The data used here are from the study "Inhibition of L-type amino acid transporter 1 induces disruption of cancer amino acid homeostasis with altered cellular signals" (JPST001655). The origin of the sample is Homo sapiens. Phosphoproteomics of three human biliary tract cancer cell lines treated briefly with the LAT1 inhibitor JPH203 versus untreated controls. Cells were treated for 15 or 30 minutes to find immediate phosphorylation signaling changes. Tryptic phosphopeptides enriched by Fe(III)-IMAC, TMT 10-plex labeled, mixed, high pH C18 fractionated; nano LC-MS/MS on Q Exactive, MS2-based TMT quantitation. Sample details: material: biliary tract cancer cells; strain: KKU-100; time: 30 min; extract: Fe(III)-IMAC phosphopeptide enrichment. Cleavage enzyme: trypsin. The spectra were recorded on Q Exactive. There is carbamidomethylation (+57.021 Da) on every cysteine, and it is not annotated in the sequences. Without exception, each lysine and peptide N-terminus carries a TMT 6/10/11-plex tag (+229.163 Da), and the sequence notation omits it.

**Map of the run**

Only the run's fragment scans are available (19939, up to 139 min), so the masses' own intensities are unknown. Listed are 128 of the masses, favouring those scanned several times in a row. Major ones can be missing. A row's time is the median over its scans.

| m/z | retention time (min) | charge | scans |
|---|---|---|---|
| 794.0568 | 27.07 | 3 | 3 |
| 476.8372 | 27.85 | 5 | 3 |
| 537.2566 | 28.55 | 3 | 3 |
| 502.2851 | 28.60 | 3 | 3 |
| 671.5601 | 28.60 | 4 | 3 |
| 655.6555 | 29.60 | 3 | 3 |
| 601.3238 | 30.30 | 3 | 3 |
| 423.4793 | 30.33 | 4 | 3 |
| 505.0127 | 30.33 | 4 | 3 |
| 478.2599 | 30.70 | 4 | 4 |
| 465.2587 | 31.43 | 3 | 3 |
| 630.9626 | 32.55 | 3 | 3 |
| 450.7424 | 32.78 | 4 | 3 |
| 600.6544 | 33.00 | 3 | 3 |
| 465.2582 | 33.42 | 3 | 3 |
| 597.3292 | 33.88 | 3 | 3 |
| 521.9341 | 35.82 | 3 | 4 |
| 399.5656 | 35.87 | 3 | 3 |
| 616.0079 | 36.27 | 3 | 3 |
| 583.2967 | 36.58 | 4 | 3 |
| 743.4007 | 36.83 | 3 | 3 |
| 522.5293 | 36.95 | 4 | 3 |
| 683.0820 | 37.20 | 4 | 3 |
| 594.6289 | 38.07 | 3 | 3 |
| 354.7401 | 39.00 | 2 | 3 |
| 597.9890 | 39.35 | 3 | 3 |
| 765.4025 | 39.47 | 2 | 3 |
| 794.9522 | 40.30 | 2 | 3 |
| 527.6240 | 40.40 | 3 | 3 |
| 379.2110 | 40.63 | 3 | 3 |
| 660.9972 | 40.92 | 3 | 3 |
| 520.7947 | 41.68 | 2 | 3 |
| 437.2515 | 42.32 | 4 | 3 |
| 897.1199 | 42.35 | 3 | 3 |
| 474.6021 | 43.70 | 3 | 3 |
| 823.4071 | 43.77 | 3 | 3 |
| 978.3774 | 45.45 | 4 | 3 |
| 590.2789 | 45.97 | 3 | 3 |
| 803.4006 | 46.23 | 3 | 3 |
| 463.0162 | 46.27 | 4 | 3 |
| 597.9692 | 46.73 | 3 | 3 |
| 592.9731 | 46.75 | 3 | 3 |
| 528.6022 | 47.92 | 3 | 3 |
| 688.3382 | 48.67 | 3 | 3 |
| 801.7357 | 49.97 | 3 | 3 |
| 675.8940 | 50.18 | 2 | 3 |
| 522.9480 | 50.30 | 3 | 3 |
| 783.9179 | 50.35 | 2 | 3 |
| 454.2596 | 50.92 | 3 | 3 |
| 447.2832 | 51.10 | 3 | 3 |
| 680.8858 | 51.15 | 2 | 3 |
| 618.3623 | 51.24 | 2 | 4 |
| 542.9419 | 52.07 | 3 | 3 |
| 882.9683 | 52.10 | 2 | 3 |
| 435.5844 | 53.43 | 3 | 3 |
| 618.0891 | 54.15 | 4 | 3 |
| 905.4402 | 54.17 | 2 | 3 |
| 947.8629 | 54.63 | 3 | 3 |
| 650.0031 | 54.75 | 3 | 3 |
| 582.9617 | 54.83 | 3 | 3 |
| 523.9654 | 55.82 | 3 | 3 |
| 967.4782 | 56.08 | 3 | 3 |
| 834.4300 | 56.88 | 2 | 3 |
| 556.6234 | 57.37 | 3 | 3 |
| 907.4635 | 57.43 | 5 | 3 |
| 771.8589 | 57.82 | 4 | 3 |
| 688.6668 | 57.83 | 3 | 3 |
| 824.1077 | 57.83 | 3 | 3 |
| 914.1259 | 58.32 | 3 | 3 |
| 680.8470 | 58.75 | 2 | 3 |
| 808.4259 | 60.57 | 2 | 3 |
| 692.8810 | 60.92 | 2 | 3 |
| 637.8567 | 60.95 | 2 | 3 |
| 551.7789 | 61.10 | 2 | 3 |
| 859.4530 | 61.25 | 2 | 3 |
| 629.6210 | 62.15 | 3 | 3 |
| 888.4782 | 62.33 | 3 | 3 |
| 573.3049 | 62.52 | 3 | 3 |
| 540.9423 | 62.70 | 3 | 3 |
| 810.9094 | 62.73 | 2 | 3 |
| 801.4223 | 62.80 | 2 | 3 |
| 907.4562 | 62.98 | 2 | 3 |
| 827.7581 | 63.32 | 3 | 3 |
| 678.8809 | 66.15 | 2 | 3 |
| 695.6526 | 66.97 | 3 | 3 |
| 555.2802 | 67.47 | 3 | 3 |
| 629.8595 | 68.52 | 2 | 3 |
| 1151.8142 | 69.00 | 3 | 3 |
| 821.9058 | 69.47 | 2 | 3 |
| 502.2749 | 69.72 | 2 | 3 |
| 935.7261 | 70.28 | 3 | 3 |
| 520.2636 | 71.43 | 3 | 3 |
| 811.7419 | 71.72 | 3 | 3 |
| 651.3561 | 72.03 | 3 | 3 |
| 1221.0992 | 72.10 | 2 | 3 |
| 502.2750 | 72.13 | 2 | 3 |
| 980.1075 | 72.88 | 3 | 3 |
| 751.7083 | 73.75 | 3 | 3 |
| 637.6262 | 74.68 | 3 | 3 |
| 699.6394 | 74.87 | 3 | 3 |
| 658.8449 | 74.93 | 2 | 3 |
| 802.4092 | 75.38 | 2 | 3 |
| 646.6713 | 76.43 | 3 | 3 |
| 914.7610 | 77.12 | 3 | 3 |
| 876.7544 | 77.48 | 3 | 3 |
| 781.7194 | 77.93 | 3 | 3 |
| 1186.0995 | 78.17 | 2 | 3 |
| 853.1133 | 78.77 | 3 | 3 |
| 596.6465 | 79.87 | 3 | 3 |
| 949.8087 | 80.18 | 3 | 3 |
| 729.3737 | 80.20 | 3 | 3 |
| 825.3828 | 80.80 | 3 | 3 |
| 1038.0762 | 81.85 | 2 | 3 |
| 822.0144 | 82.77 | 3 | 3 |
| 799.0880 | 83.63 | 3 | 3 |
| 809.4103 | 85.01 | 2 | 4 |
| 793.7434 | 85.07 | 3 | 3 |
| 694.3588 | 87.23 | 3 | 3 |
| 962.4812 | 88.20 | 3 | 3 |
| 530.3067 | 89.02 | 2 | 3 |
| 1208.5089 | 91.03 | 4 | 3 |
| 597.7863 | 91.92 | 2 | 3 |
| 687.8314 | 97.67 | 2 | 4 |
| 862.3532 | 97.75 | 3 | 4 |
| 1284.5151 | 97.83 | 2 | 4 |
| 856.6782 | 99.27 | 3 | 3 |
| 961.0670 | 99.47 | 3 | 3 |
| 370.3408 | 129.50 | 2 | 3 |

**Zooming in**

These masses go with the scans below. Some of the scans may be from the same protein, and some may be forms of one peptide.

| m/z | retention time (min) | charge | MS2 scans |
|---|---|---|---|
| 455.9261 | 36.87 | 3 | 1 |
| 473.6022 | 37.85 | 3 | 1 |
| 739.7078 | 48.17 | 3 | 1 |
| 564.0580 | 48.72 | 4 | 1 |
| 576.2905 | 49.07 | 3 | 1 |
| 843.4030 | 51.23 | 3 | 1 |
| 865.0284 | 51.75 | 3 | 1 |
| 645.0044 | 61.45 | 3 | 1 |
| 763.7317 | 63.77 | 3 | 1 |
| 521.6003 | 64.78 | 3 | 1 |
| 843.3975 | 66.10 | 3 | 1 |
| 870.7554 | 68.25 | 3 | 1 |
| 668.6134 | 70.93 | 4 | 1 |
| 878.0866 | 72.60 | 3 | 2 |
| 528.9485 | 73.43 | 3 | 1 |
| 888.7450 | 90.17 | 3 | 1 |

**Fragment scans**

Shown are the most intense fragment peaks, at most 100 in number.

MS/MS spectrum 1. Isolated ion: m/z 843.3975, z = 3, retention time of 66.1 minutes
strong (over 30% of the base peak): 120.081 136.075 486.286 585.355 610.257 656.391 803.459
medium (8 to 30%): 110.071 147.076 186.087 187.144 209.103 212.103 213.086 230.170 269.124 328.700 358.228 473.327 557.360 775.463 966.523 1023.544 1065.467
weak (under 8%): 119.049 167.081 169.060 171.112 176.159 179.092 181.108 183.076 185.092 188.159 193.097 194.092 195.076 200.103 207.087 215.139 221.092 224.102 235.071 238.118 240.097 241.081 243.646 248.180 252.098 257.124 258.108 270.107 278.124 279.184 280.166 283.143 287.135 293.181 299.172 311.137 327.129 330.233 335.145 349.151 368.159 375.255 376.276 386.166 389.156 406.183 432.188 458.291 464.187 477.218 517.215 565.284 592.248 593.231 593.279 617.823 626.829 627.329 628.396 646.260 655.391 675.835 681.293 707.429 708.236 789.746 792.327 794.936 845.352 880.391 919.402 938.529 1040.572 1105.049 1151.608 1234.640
Explained peaks: 147.08 y1 +Q; 708.24 y5; 358.23 b1 +Q; 486.29 b2 +Q; 585.36 b3 +V; 656.39 b4 +A; 803.46 b5 +F; 966.52 b6 +Y; 1023.54 b7 +G; 1151.61 b8 +Q; 258.11 y2-H2O; 386.17 y3-H2O; 610.26 y5-H3PO4; 681.29 y6-H3PO4; 880.39 y8-H3PO4; 1065.47 y10-H3PO4; 1234.64 b9-H2O; 330.23 a1; 458.29 a2; 557.36 a3; 628.40 a4; 775.46 a5; 938.53 a6; 171.11 int VA; 181.11 int AH-CO; 186.09 int GQ; 187.14 int TL-CO; 193.10 int YG-CO; 200.10 int QA; 209.10 int AH; 215.14 int TL; 221.09 int YG; 257.12 int GQA; 269.12 int GQT-H2O; 283.14 int FY-CO; 287.14 int GQT; 299.17 int QVA; 311.14 int FY; 349.15 int YGQ; 368.16 int FYG; 110.07 imm. H; 120.08 imm. F; 136.08 imm. Y; 230.17 intact tag
Assignment: QQVAFYGQTLGQAQAHS[+79.9663]QEQ (0.99)

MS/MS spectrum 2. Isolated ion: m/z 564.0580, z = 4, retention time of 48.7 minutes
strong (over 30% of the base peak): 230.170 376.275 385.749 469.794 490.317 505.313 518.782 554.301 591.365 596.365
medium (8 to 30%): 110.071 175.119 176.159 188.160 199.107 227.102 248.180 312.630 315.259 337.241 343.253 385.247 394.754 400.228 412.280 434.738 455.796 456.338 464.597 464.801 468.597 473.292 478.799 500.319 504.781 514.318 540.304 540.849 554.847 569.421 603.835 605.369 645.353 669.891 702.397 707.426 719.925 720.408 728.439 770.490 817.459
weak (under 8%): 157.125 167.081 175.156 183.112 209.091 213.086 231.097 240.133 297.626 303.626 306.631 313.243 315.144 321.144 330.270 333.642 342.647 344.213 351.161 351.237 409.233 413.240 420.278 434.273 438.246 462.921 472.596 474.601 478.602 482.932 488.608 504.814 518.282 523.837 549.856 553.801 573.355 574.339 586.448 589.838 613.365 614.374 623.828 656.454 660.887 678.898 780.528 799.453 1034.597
Explained peaks: 376.28 y1 +K; 490.32 y2 +N; 591.37 y3 +T; 720.41 y4 +E; 817.46 y5 +P; 409.23 y5^2; 344.21 b1 +N; 351.24 b2^2 +K; 434.74 b3^2 +S[+79.9663]; 518.78 b5^2 +PA; 554.30 b6^2 +A; 603.84 b7^2 +V; 473.29 y2-NH3; 573.36 y3-H2O; 574.34 y3-NH3; 702.40 y4-H2O; 799.45 y5-H2O; 400.23 y5-H2O^2; 770.49 b3-H3PO4; 385.75 b3-H3PO4^2; 434.27 b4-H3PO4^2; 469.79 b5-H3PO4^2; 505.31 b6-H3PO4^2; 554.85 b7-H3PO4^2; 605.37 b8-H3PO4^2; 645.35 b8-H2O^2; 669.89 b9-H3PO4^2; 199.11 int EP-CO; 209.09 int EP-H2O; 213.09 int TE-H2O; 227.10 int EP; 231.10 int TE; 240.13 int PAA; 230.17 intact tag
Assignment: NKS[+79.9663]PAAVTEPETNK (0.99)

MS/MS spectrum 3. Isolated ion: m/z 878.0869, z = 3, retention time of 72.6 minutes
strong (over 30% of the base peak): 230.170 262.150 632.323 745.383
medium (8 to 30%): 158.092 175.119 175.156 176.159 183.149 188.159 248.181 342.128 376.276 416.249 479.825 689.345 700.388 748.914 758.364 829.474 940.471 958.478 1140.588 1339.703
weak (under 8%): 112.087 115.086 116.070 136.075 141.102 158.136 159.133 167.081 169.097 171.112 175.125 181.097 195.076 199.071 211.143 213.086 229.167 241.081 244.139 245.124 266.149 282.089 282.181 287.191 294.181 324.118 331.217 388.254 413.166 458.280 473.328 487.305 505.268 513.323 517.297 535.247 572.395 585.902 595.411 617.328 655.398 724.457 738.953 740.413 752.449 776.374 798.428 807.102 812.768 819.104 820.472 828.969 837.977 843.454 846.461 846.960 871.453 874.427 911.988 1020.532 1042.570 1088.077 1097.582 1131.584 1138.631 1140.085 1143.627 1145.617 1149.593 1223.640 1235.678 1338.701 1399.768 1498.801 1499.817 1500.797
Explained peaks: 175.12 y1 +R; 262.15 y2 +S; 535.25 y5 +ASD; 745.38 y7 +PL; 874.43 y8 +E; 1399.77 y11 +PAK; 700.39 y11^2; 748.91 y12^2 +P; 416.25 b1 +W; 517.30 b2 +T; 632.32 b3 +D; 689.35 b4 +G; 158.09 y1-NH3; 244.14 y2-H2O; 245.12 y2-NH3; 758.36 b5-H3PO4; 871.45 b6-H3PO4; 388.25 a1; 266.15 int PPA; 282.18 int PLA; 655.40 int PAKE; 752.45 int PPAKE; 112.09 imm. R-NH3; 230.17 intact tag
Assignment: WTDGS[+79.9663]LS[+79.9663]PPAKEPLASDSR (0.99)

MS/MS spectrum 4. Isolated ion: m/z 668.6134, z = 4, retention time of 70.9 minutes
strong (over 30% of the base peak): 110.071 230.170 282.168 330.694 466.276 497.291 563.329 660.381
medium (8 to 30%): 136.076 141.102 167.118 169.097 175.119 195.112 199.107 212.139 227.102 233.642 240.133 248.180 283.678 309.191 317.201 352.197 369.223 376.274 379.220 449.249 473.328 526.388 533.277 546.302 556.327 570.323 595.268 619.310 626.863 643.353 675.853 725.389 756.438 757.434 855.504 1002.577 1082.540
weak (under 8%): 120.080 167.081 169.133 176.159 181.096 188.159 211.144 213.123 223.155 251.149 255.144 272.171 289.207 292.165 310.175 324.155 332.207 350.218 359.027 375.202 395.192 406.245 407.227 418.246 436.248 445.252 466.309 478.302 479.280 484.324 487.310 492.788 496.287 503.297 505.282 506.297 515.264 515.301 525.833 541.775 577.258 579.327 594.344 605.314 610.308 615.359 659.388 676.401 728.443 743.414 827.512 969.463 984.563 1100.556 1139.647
Explained peaks: 175.12 y1 +R; 272.17 y2 +P; 369.22 y3 +P; 466.28 y4 +P; 233.64 y4^2; 563.33 y5 +P; 282.17 y5^2; 660.38 y6 +P; 330.69 y6^2; 757.43 y7 +P; 379.22 y7^2; 317.20 b1 +S; 595.27 b3 +PT[+79.9663]; 1100.56 b8; 619.31 b9^2 +H; 675.85 b10^2 +L; 725.39 b11^2 +V; 255.14 y2-NH3; 352.20 y3-NH3; 449.25 y4-NH3; 546.30 y5-NH3; 643.35 y6-NH3; 497.29 b3-H3PO4; 577.26 b3-H2O; 594.34 b4-H3PO4; 969.46 b7-H2O; 1002.58 b8-H3PO4; 1082.54 b8-H2O; 1139.65 b9-H3PO4; 570.32 b9-H3PO4^2; 610.31 b9-H2O^2; 626.86 b10-H3PO4^2; 676.40 b11-H3PO4^2; 289.21 a1; 141.10 int PA-CO; 167.12 int PP-CO; 169.10 int PA; 181.10 int PT-H2O; 195.11 int PP; 199.11 int PT; 223.16 int LH-CO; 227.10 int PE; 240.13 int PAA; 251.15 int LH; 292.17 int PPP; 324.16 int PEP; 350.22 int HLV; 395.19 int PEPA; 506.30 int PPPTL; 659.39 int PPTLHL; 110.07 imm. H; 230.17 intact tag
Assignment: SPT[+79.9663]PPPTLHLVPEPAAPPPPPPR (0.95)

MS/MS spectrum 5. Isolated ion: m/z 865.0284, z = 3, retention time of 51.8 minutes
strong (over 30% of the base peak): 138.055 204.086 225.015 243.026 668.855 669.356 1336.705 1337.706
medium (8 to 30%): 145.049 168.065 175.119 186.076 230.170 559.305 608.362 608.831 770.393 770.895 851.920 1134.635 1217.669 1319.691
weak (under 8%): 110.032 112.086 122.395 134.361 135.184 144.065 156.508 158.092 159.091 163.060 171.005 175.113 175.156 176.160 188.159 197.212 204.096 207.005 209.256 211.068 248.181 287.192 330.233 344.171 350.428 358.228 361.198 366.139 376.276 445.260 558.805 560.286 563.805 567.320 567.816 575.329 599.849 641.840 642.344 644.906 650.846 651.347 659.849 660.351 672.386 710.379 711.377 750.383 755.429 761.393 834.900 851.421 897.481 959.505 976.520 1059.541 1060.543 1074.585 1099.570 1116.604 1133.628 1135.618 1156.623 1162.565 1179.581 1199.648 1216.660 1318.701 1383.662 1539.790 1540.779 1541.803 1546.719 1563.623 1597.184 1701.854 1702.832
Explained peaks: no ion series assigned
Assignment: unknown

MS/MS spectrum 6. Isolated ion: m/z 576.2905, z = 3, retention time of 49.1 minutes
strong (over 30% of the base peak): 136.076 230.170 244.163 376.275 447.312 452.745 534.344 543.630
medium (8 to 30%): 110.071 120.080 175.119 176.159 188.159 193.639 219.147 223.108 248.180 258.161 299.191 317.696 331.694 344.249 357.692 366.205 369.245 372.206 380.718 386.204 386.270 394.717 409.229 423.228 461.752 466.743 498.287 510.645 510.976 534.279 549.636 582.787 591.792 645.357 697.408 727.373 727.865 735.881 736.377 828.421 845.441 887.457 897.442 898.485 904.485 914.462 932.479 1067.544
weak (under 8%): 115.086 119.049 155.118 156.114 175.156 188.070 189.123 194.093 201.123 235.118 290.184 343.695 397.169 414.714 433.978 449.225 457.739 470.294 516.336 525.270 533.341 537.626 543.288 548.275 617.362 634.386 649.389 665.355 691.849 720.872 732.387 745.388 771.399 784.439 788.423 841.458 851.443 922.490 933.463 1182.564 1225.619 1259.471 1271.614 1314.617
Explained peaks: 376.28 y1 +K; 447.31 y2 +A; 534.34 y3 +S; 697.41 y4 +Y; 784.44 y5 +S; 841.46 y6 +G; 898.49 y7 +G; 386.27 b1 +R; 193.64 b1^2; 258.16 b2^2 +E; 331.69 b3^2 +F; 516.34 y3-H2O; 498.29 b2-NH3; 645.36 b3-NH3; 366.21 b4-H3PO4^2; 788.42 b5-H3PO4; 394.72 b5-H3PO4^2; 845.44 b6-H3PO4; 423.23 b6-H3PO4^2; 932.48 b7-H3PO4; 466.74 b7-H3PO4^2; 548.28 b8-H3PO4^2; 1182.56 b9-H3PO4; 591.79 b9-H3PO4^2; 634.39 a3; 543.63 prec-H3PO4^3; 120.08 imm. F; 136.08 imm. Y; 230.17 intact tag
Assignment: REFS[+79.9663]GGSYSAK (0.99)

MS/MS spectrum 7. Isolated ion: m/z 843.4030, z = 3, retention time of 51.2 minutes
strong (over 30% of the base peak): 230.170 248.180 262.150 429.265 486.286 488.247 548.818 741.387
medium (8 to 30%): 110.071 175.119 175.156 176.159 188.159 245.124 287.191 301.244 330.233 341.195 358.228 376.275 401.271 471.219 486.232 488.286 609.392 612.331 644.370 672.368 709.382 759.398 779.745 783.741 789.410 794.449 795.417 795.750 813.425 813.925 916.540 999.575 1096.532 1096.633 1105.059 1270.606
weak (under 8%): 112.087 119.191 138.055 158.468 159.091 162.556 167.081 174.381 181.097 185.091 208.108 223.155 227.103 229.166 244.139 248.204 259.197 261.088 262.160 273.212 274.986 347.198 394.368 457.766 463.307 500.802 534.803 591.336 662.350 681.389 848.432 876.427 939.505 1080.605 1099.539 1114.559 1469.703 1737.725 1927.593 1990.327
Explained peaks: 175.12 y1 +R; 262.15 y2 +S; 488.25 y4 +PE; 916.54 y6 +AK; 287.19 b1 +G; 358.23 b2 +A; 429.27 b3 +A; 486.29 b4 +G; 672.37 b5 +W; 759.40 b6 +S; 244.14 y2-H2O; 245.12 y2-NH3; 471.22 y4-NH3; 999.58 y7-CH4SO; 1096.63 y8-CH4SO; 741.39 b6-H2O; 1099.54 b10-H3PO4; 1270.61 b12-H3PO4; 259.20 a1; 330.23 a2; 401.27 a3; 644.37 a5; 112.09 imm. R-NH3; 159.09 imm. W; 230.17 intact tag
Assignment: GAAGWSPSS[+79.9663]SGNPM[+15.9949]AKPESR (0.35) / GAAGWSPS[+79.9663]SSGNPM[+15.9949]AKPESR (0.30) / GAAGWSPSSS[+79.9663]GNPM[+15.9949]AKPESR (0.30) / GAAGWS[+79.9663]PSSSGNPM[+15.9949]AKPESR (0.05)
Positional isomers that this scan does not fully resolve.

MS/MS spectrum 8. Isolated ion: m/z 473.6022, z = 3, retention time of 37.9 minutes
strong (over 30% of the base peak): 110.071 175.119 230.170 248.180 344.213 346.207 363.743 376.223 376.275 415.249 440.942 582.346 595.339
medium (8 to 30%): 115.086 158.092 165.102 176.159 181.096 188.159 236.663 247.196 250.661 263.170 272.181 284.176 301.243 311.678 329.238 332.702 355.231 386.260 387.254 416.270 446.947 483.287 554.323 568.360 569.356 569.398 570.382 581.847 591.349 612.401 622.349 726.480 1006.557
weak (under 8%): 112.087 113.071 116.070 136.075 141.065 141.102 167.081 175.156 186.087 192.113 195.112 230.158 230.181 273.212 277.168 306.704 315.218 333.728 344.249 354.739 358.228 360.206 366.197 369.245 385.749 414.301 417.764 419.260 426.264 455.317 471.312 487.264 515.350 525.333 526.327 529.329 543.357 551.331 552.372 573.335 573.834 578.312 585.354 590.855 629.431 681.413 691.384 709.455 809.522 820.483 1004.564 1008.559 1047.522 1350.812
Explained peaks: 175.12 y1 +R; 629.43 y3 +PK; 315.22 y3^2; 726.48 y4 +P; 363.74 y4^2; 344.21 b1 +N; 415.25 b2 +A; 158.09 y1-NH3; 515.35 y2-NH3; 612.40 y3-NH3; 306.70 y3-NH3^2; 709.46 y4-NH3; 355.23 y4-NH3^2; 809.52 y5-H3PO4; 595.34 b4-H3PO4; 387.25 a2; 440.94 prec-H3PO4^3; 552.37 int PPK; 112.09 imm. R-NH3; 230.17 intact tag
Assignment: NAPT[+79.9663]PPKR (0.99)

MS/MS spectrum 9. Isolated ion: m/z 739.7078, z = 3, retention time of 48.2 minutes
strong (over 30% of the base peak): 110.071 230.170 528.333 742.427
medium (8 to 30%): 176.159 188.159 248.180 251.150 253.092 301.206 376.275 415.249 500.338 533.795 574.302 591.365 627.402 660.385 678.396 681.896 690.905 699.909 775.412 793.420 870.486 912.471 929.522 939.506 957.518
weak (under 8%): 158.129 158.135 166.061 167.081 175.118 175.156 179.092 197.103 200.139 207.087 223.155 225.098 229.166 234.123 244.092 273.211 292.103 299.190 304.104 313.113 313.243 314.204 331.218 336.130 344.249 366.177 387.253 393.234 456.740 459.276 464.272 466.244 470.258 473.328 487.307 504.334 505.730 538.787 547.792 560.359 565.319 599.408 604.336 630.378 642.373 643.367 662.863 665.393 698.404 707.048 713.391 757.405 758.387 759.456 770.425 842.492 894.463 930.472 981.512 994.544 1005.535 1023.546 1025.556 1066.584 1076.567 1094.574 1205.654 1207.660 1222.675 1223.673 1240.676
Explained peaks: 376.28 y1 +K; 504.33 y2 +Q; 591.37 y3 +S; 505.73 y6^2 +HDS[+79.9663]; 301.21 b1 +A; 415.25 b2 +N; 528.33 b3 +I; 627.40 b4 +V; 742.43 b5 +D; 870.49 b6 +Q; 957.52 b7 +S; 1094.57 b8 +H; 547.79 b8^2; 1207.66 b9 +L; 604.34 b9^2; 487.31 y2-NH3; 660.39 y4-H3PO4; 775.41 y5-H3PO4; 912.47 y6-H3PO4; 456.74 y6-H3PO4^2; 1025.56 y7-H3PO4; 939.51 b7-H2O; 1076.57 b8-H2O; 538.79 b8-H2O^2; 273.21 a1; 387.25 a2; 500.34 a3; 599.41 a4; 842.49 a6; 929.52 a7; 1066.58 a8; 707.05 prec-H3PO4^3; 197.10 int SH-CO; 207.09 int SH-H2O; 223.16 int HL-CO; 225.10 int SH; 244.09 int DQ; 251.15 int HL; 253.09 int HD; 366.18 int LHD; 110.07 imm. H; 230.17 intact tag
Assignment: ANIVDQSHLHDS[+79.9663]SQK (0.95)

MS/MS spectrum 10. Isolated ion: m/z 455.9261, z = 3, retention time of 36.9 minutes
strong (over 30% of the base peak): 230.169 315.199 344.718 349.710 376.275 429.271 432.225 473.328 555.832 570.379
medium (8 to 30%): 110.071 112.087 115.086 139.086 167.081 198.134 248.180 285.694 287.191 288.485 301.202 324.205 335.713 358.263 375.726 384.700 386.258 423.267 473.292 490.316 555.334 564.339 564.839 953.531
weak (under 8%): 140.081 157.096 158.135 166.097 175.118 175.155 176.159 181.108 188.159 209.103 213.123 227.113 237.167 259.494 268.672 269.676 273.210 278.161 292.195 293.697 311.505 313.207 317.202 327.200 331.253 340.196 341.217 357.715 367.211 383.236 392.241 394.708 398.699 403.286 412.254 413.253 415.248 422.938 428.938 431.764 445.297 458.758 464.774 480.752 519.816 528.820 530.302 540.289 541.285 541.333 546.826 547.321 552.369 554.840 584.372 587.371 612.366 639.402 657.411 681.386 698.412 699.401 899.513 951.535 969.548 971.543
Explained peaks: 376.28 y1 +K; 473.33 y2 +P; 237.17 y2^2; 570.38 y3 +P; 285.69 y3^2; 540.29 y7^2; 287.19 b1 +G; 386.26 b2 +V; 473.29 b3 +S; 315.20 b4^2 +R; 398.70 b5^2 +S[+79.9663]; 552.37 y3-H2O; 639.40 y4-H3PO4; 612.37 b4-NH3; 698.41 b5-H3PO4; 349.71 b5-H3PO4^2; 358.26 a2; 445.30 a3; 423.27 prec-H3PO4^3; 112.09 imm. R-NH3; 230.17 intact tag
Assignment: GVSRS[+79.9663]PPK (0.99)

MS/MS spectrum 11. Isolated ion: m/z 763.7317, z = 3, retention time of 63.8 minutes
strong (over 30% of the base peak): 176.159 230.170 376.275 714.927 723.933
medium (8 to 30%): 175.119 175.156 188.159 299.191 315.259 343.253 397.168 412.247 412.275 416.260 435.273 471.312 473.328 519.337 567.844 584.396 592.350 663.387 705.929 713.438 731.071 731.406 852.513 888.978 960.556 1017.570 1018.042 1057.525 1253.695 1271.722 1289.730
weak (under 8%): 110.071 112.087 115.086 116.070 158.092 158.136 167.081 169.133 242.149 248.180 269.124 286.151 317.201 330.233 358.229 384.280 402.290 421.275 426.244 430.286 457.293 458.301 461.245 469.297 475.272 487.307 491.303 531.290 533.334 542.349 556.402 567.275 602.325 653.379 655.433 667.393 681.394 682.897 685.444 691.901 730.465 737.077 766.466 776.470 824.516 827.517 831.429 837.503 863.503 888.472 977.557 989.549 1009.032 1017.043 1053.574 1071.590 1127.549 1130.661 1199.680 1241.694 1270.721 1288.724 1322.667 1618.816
Explained peaks: 175.12 y1 +R; 416.26 y3 +LQ; 531.29 y4 +D; 602.33 y5 +A; 831.43 y7 +TQ; 1057.53 y9 +PE; 343.25 b1 +L; 471.31 b2 +Q; 584.40 b3 +L; 713.44 b4 +E; 435.27 b5^2 +R; 533.33 b7^2 +PV; 158.09 y1-NH3; 286.15 y2-NH3; 1322.67 y12-H3PO4; 852.51 b5-NH3; 567.84 b8-H3PO4^2; 888.47 b14-H3PO4^2; 315.26 a1; 556.40 a3; 685.44 a4; 731.07 prec-H3PO4^3; 112.09 imm. R-NH3; 230.17 intact tag; 731.41 prec-H3PO4^3 isotope; 888.98 b14-H3PO4^2 isotope
Assignment: LQLERPVS[+79.9663]PETQADLQR (0.99)

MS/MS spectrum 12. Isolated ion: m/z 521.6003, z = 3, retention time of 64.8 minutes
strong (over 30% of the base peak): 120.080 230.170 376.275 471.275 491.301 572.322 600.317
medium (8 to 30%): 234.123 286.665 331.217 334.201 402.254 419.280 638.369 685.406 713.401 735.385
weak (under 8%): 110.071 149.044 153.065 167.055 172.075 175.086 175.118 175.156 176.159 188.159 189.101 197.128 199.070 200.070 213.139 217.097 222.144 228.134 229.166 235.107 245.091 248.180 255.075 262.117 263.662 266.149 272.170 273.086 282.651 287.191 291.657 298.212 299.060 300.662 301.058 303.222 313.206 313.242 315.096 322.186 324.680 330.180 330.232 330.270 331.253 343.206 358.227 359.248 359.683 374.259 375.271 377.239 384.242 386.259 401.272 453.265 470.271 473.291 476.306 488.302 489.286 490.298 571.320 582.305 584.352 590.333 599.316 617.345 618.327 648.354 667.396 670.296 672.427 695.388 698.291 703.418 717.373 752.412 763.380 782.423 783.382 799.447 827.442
Explained peaks: 376.28 y1 +K; 491.30 y2 +D; 638.37 y3 +F; 752.41 y4 +N; 331.22 b1 +T; 402.25 b2 +A; 698.29 b4 +S[+79.9663]E; 359.25 y1-NH3; 473.29 y2-H2O; 735.39 y4-NH3; 384.24 b2-H2O; 471.28 b3-H3PO4; 600.32 b4-H3PO4; 713.40 b5-H3PO4; 827.44 b6-H3PO4; 303.22 a1; 374.26 a2; 670.30 a4; 228.13 int IN; 234.12 int NF-CO; 262.12 int NF; 120.08 imm. F; 230.17 intact tag
Assignment: TAS[+79.9663]EINFDK (0.99)

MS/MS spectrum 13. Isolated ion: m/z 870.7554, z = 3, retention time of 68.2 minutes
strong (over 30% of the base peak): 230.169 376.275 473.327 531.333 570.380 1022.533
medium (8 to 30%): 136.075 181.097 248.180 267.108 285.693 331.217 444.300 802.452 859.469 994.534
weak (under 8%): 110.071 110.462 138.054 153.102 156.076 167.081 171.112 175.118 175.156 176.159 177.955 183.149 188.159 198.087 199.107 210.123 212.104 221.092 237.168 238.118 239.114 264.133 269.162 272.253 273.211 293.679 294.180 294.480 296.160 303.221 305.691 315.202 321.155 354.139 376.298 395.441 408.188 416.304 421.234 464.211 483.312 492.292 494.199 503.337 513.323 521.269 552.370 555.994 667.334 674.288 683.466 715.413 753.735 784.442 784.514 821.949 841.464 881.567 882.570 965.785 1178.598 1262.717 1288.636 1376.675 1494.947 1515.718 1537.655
Explained peaks: 376.28 y1 +K; 473.33 y2 +P; 237.17 y2^2; 570.38 y3 +P; 285.69 y3^2; 683.47 y4 +L; 784.51 y5 +T; 881.57 y6 +P; 331.22 b1 +T; 444.30 b2 +L; 531.33 b3 +S; 715.41 b5 +PS; 802.45 b6 +S; 859.47 b7 +G; 1022.53 b8 +Y; 552.37 y3-H2O; 513.32 b3-H2O; 784.44 b6-H2O; 841.46 b7-H2O; 303.22 a1; 416.30 a2; 503.34 a3; 994.53 a8; 171.11 int PT-CO; 181.10 int PT-H2O; 199.11 int PT; 221.09 int GY; 136.08 imm. Y; 230.17 intact tag; 882.57 y6 isotope
Assignment: TLSPSSGYSSQS[+79.9663]GT[+79.9663]PTLPPK (0.30) / TLSPSSGYSS[+79.9663]QSGT[+79.9663]PTLPPK (0.25) / TLSPSSGYS[+79.9663]SQSGT[+79.9663]PTLPPK (0.20) / TLSPSSGYSS[+79.9663]QS[+79.9663]GTPTLPPK (0.10)
Positional isomers that this scan does not fully resolve.

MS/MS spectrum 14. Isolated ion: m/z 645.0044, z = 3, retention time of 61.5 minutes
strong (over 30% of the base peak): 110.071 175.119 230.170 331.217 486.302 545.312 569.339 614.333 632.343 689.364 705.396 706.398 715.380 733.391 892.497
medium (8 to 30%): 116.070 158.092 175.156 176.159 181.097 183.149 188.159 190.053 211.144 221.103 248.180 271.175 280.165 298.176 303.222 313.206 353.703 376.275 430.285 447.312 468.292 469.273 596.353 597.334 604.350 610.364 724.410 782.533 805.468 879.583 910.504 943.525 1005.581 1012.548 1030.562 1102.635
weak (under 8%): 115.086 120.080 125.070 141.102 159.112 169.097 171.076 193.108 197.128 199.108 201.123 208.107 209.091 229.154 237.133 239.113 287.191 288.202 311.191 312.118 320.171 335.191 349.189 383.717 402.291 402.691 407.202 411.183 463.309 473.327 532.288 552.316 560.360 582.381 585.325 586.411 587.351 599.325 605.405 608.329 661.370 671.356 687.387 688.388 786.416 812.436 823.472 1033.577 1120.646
Explained peaks: 175.12 y1 +R; 288.20 y2 +L; 486.30 y4 +PT; 402.69 y6^2 +HT[+79.9663]; 331.22 b1 +T; 430.29 b2 +V; 545.31 b3 +D; 632.34 b4 +S; 733.39 b5 +T; 943.53 b7 +PL; 1030.56 b8 +S; 158.09 y1-NH3; 271.18 y2-NH3; 468.29 y4-H2O; 469.27 y4-NH3; 569.34 y5-H3PO4; 706.40 y6-H3PO4; 353.70 y6-H3PO4^2; 805.47 y7-H3PO4; 892.50 y8-H3PO4; 1005.58 y9-H3PO4; 1102.64 y10-H3PO4; 614.33 b4-H2O; 715.38 b5-H2O; 812.44 b6-H2O; 1012.55 b8-H2O; 303.22 a1; 402.29 a2; 604.35 a4; 705.40 a5; 181.10 int TP-H2O; 183.15 int PL-CO; 199.11 int TP; 201.12 int LS; 211.14 int PL; 237.13 int VH; 280.17 int PLS-H2O; 298.18 int PLS; 110.07 imm. H; 230.17 intact tag
Assignment: TVDSTPLSVHT[+79.9663]PTLR (0.99)

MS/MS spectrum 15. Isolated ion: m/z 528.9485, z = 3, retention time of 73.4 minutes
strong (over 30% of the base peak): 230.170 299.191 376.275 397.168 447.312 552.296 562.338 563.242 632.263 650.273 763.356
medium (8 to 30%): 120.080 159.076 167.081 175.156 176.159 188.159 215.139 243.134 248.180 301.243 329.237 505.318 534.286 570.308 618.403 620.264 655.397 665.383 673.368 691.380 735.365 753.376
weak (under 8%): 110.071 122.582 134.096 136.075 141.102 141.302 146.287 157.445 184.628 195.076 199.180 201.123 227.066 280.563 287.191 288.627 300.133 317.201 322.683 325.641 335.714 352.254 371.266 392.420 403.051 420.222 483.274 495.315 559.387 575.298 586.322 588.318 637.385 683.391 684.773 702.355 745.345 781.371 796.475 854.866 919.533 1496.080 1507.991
Explained peaks: 376.28 y1 +K; 447.31 y2 +A; 562.34 y3 +D; 691.38 y4 +E; 397.17 b1 +S[+79.9663]; 781.37 b5; 673.37 y4-H2O; 586.32 y9-NH3^2; 483.27 b3-H3PO4; 563.24 b3-H2O; 570.31 b4-H3PO4; 650.27 b4-H2O; 683.39 b5-H3PO4; 763.36 b5-H2O; 796.48 b6-H3PO4; 753.38 a5; 201.12 int SL; 215.14 int LE-CO; 243.13 int LE; 230.17 intact tag
Assignment: S[+79.9663]PSSLLEDAK (0.98)

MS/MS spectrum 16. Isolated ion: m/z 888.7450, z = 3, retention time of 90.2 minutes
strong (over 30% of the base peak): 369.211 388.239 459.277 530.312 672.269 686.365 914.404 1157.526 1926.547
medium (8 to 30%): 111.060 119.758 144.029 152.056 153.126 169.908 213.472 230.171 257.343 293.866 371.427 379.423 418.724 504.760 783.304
Explained peaks: no ion series assigned
Assignment: no confident match

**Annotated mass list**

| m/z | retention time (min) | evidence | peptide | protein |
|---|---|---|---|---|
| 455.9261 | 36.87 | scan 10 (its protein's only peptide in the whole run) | GVSRS[+79.9663]PPK | SNIP1 (rests on one peptide) |
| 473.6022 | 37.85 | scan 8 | NAPT[+79.9663]PPKR | ABL2 |
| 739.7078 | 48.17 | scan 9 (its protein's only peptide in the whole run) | ANIVDQSHLHDS[+79.9663]SQK | PIK3R4 (rests on one peptide) |
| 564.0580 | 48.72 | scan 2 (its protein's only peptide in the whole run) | NKS[+79.9663]PAAVTEPETNK | KATNA1 (rests on one peptide) |
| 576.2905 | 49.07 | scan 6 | REFS[+79.9663]GGSYSAK | CDC42BPA |
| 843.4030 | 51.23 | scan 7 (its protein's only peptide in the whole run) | GAAGWSPSS[+79.9663]SGNPM[+15.9949]AKPESR (site uncertain) | THAP4 (rests on one peptide) |
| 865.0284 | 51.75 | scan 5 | unassigned | - |
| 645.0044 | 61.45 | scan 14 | TVDSTPLSVHT[+79.9663]PTLR | CDC42BPA |
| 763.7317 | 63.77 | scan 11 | LQLERPVS[+79.9663]PETQADLQR | NHSL3 |
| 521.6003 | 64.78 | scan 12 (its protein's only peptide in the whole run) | TAS[+79.9663]EINFDK | MAP4K5 (rests on one peptide) |
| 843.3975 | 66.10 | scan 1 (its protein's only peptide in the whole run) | QQVAFYGQTLGQAQAHS[+79.9663]QEQ | FUBP3 (rests on one peptide) |
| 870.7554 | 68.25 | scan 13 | TLSPSSGYSSQS[+79.9663]GT[+79.9663]PTLPPK (site uncertain) | NHSL3 |
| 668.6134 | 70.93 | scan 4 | SPT[+79.9663]PPPTLHLVPEPAAPPPPPPR | BICRA |
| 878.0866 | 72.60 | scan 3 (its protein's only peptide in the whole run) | WTDGS[+79.9663]LS[+79.9663]PPAKEPLASDSR | ARHGEF11 (rests on one peptide) |
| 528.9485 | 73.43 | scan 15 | S[+79.9663]PSSLLEDAK | ABL2 |
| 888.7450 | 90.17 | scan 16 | unassigned | - |

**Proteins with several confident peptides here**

- Scans 6 and 14: 2 peptides of Serine/threonine-protein kinase MRCK alpha (CDC42BPA, Q5VT25). These scans cover residues 982-996 and 1648-1658 of its 1732 residues.
- Scans 8 and 15: 2 peptides of Tyrosine-protein kinase ABL2 (ABL2, P42684). These scans cover residues 631-640 and 661-668 of its 1182 residues.
- Scans 11 and 13: 2 peptides of NHS-like protein 3 (NHSL3, Q9P206). These scans cover residues 518-537 and 922-938 of its 1035 residues.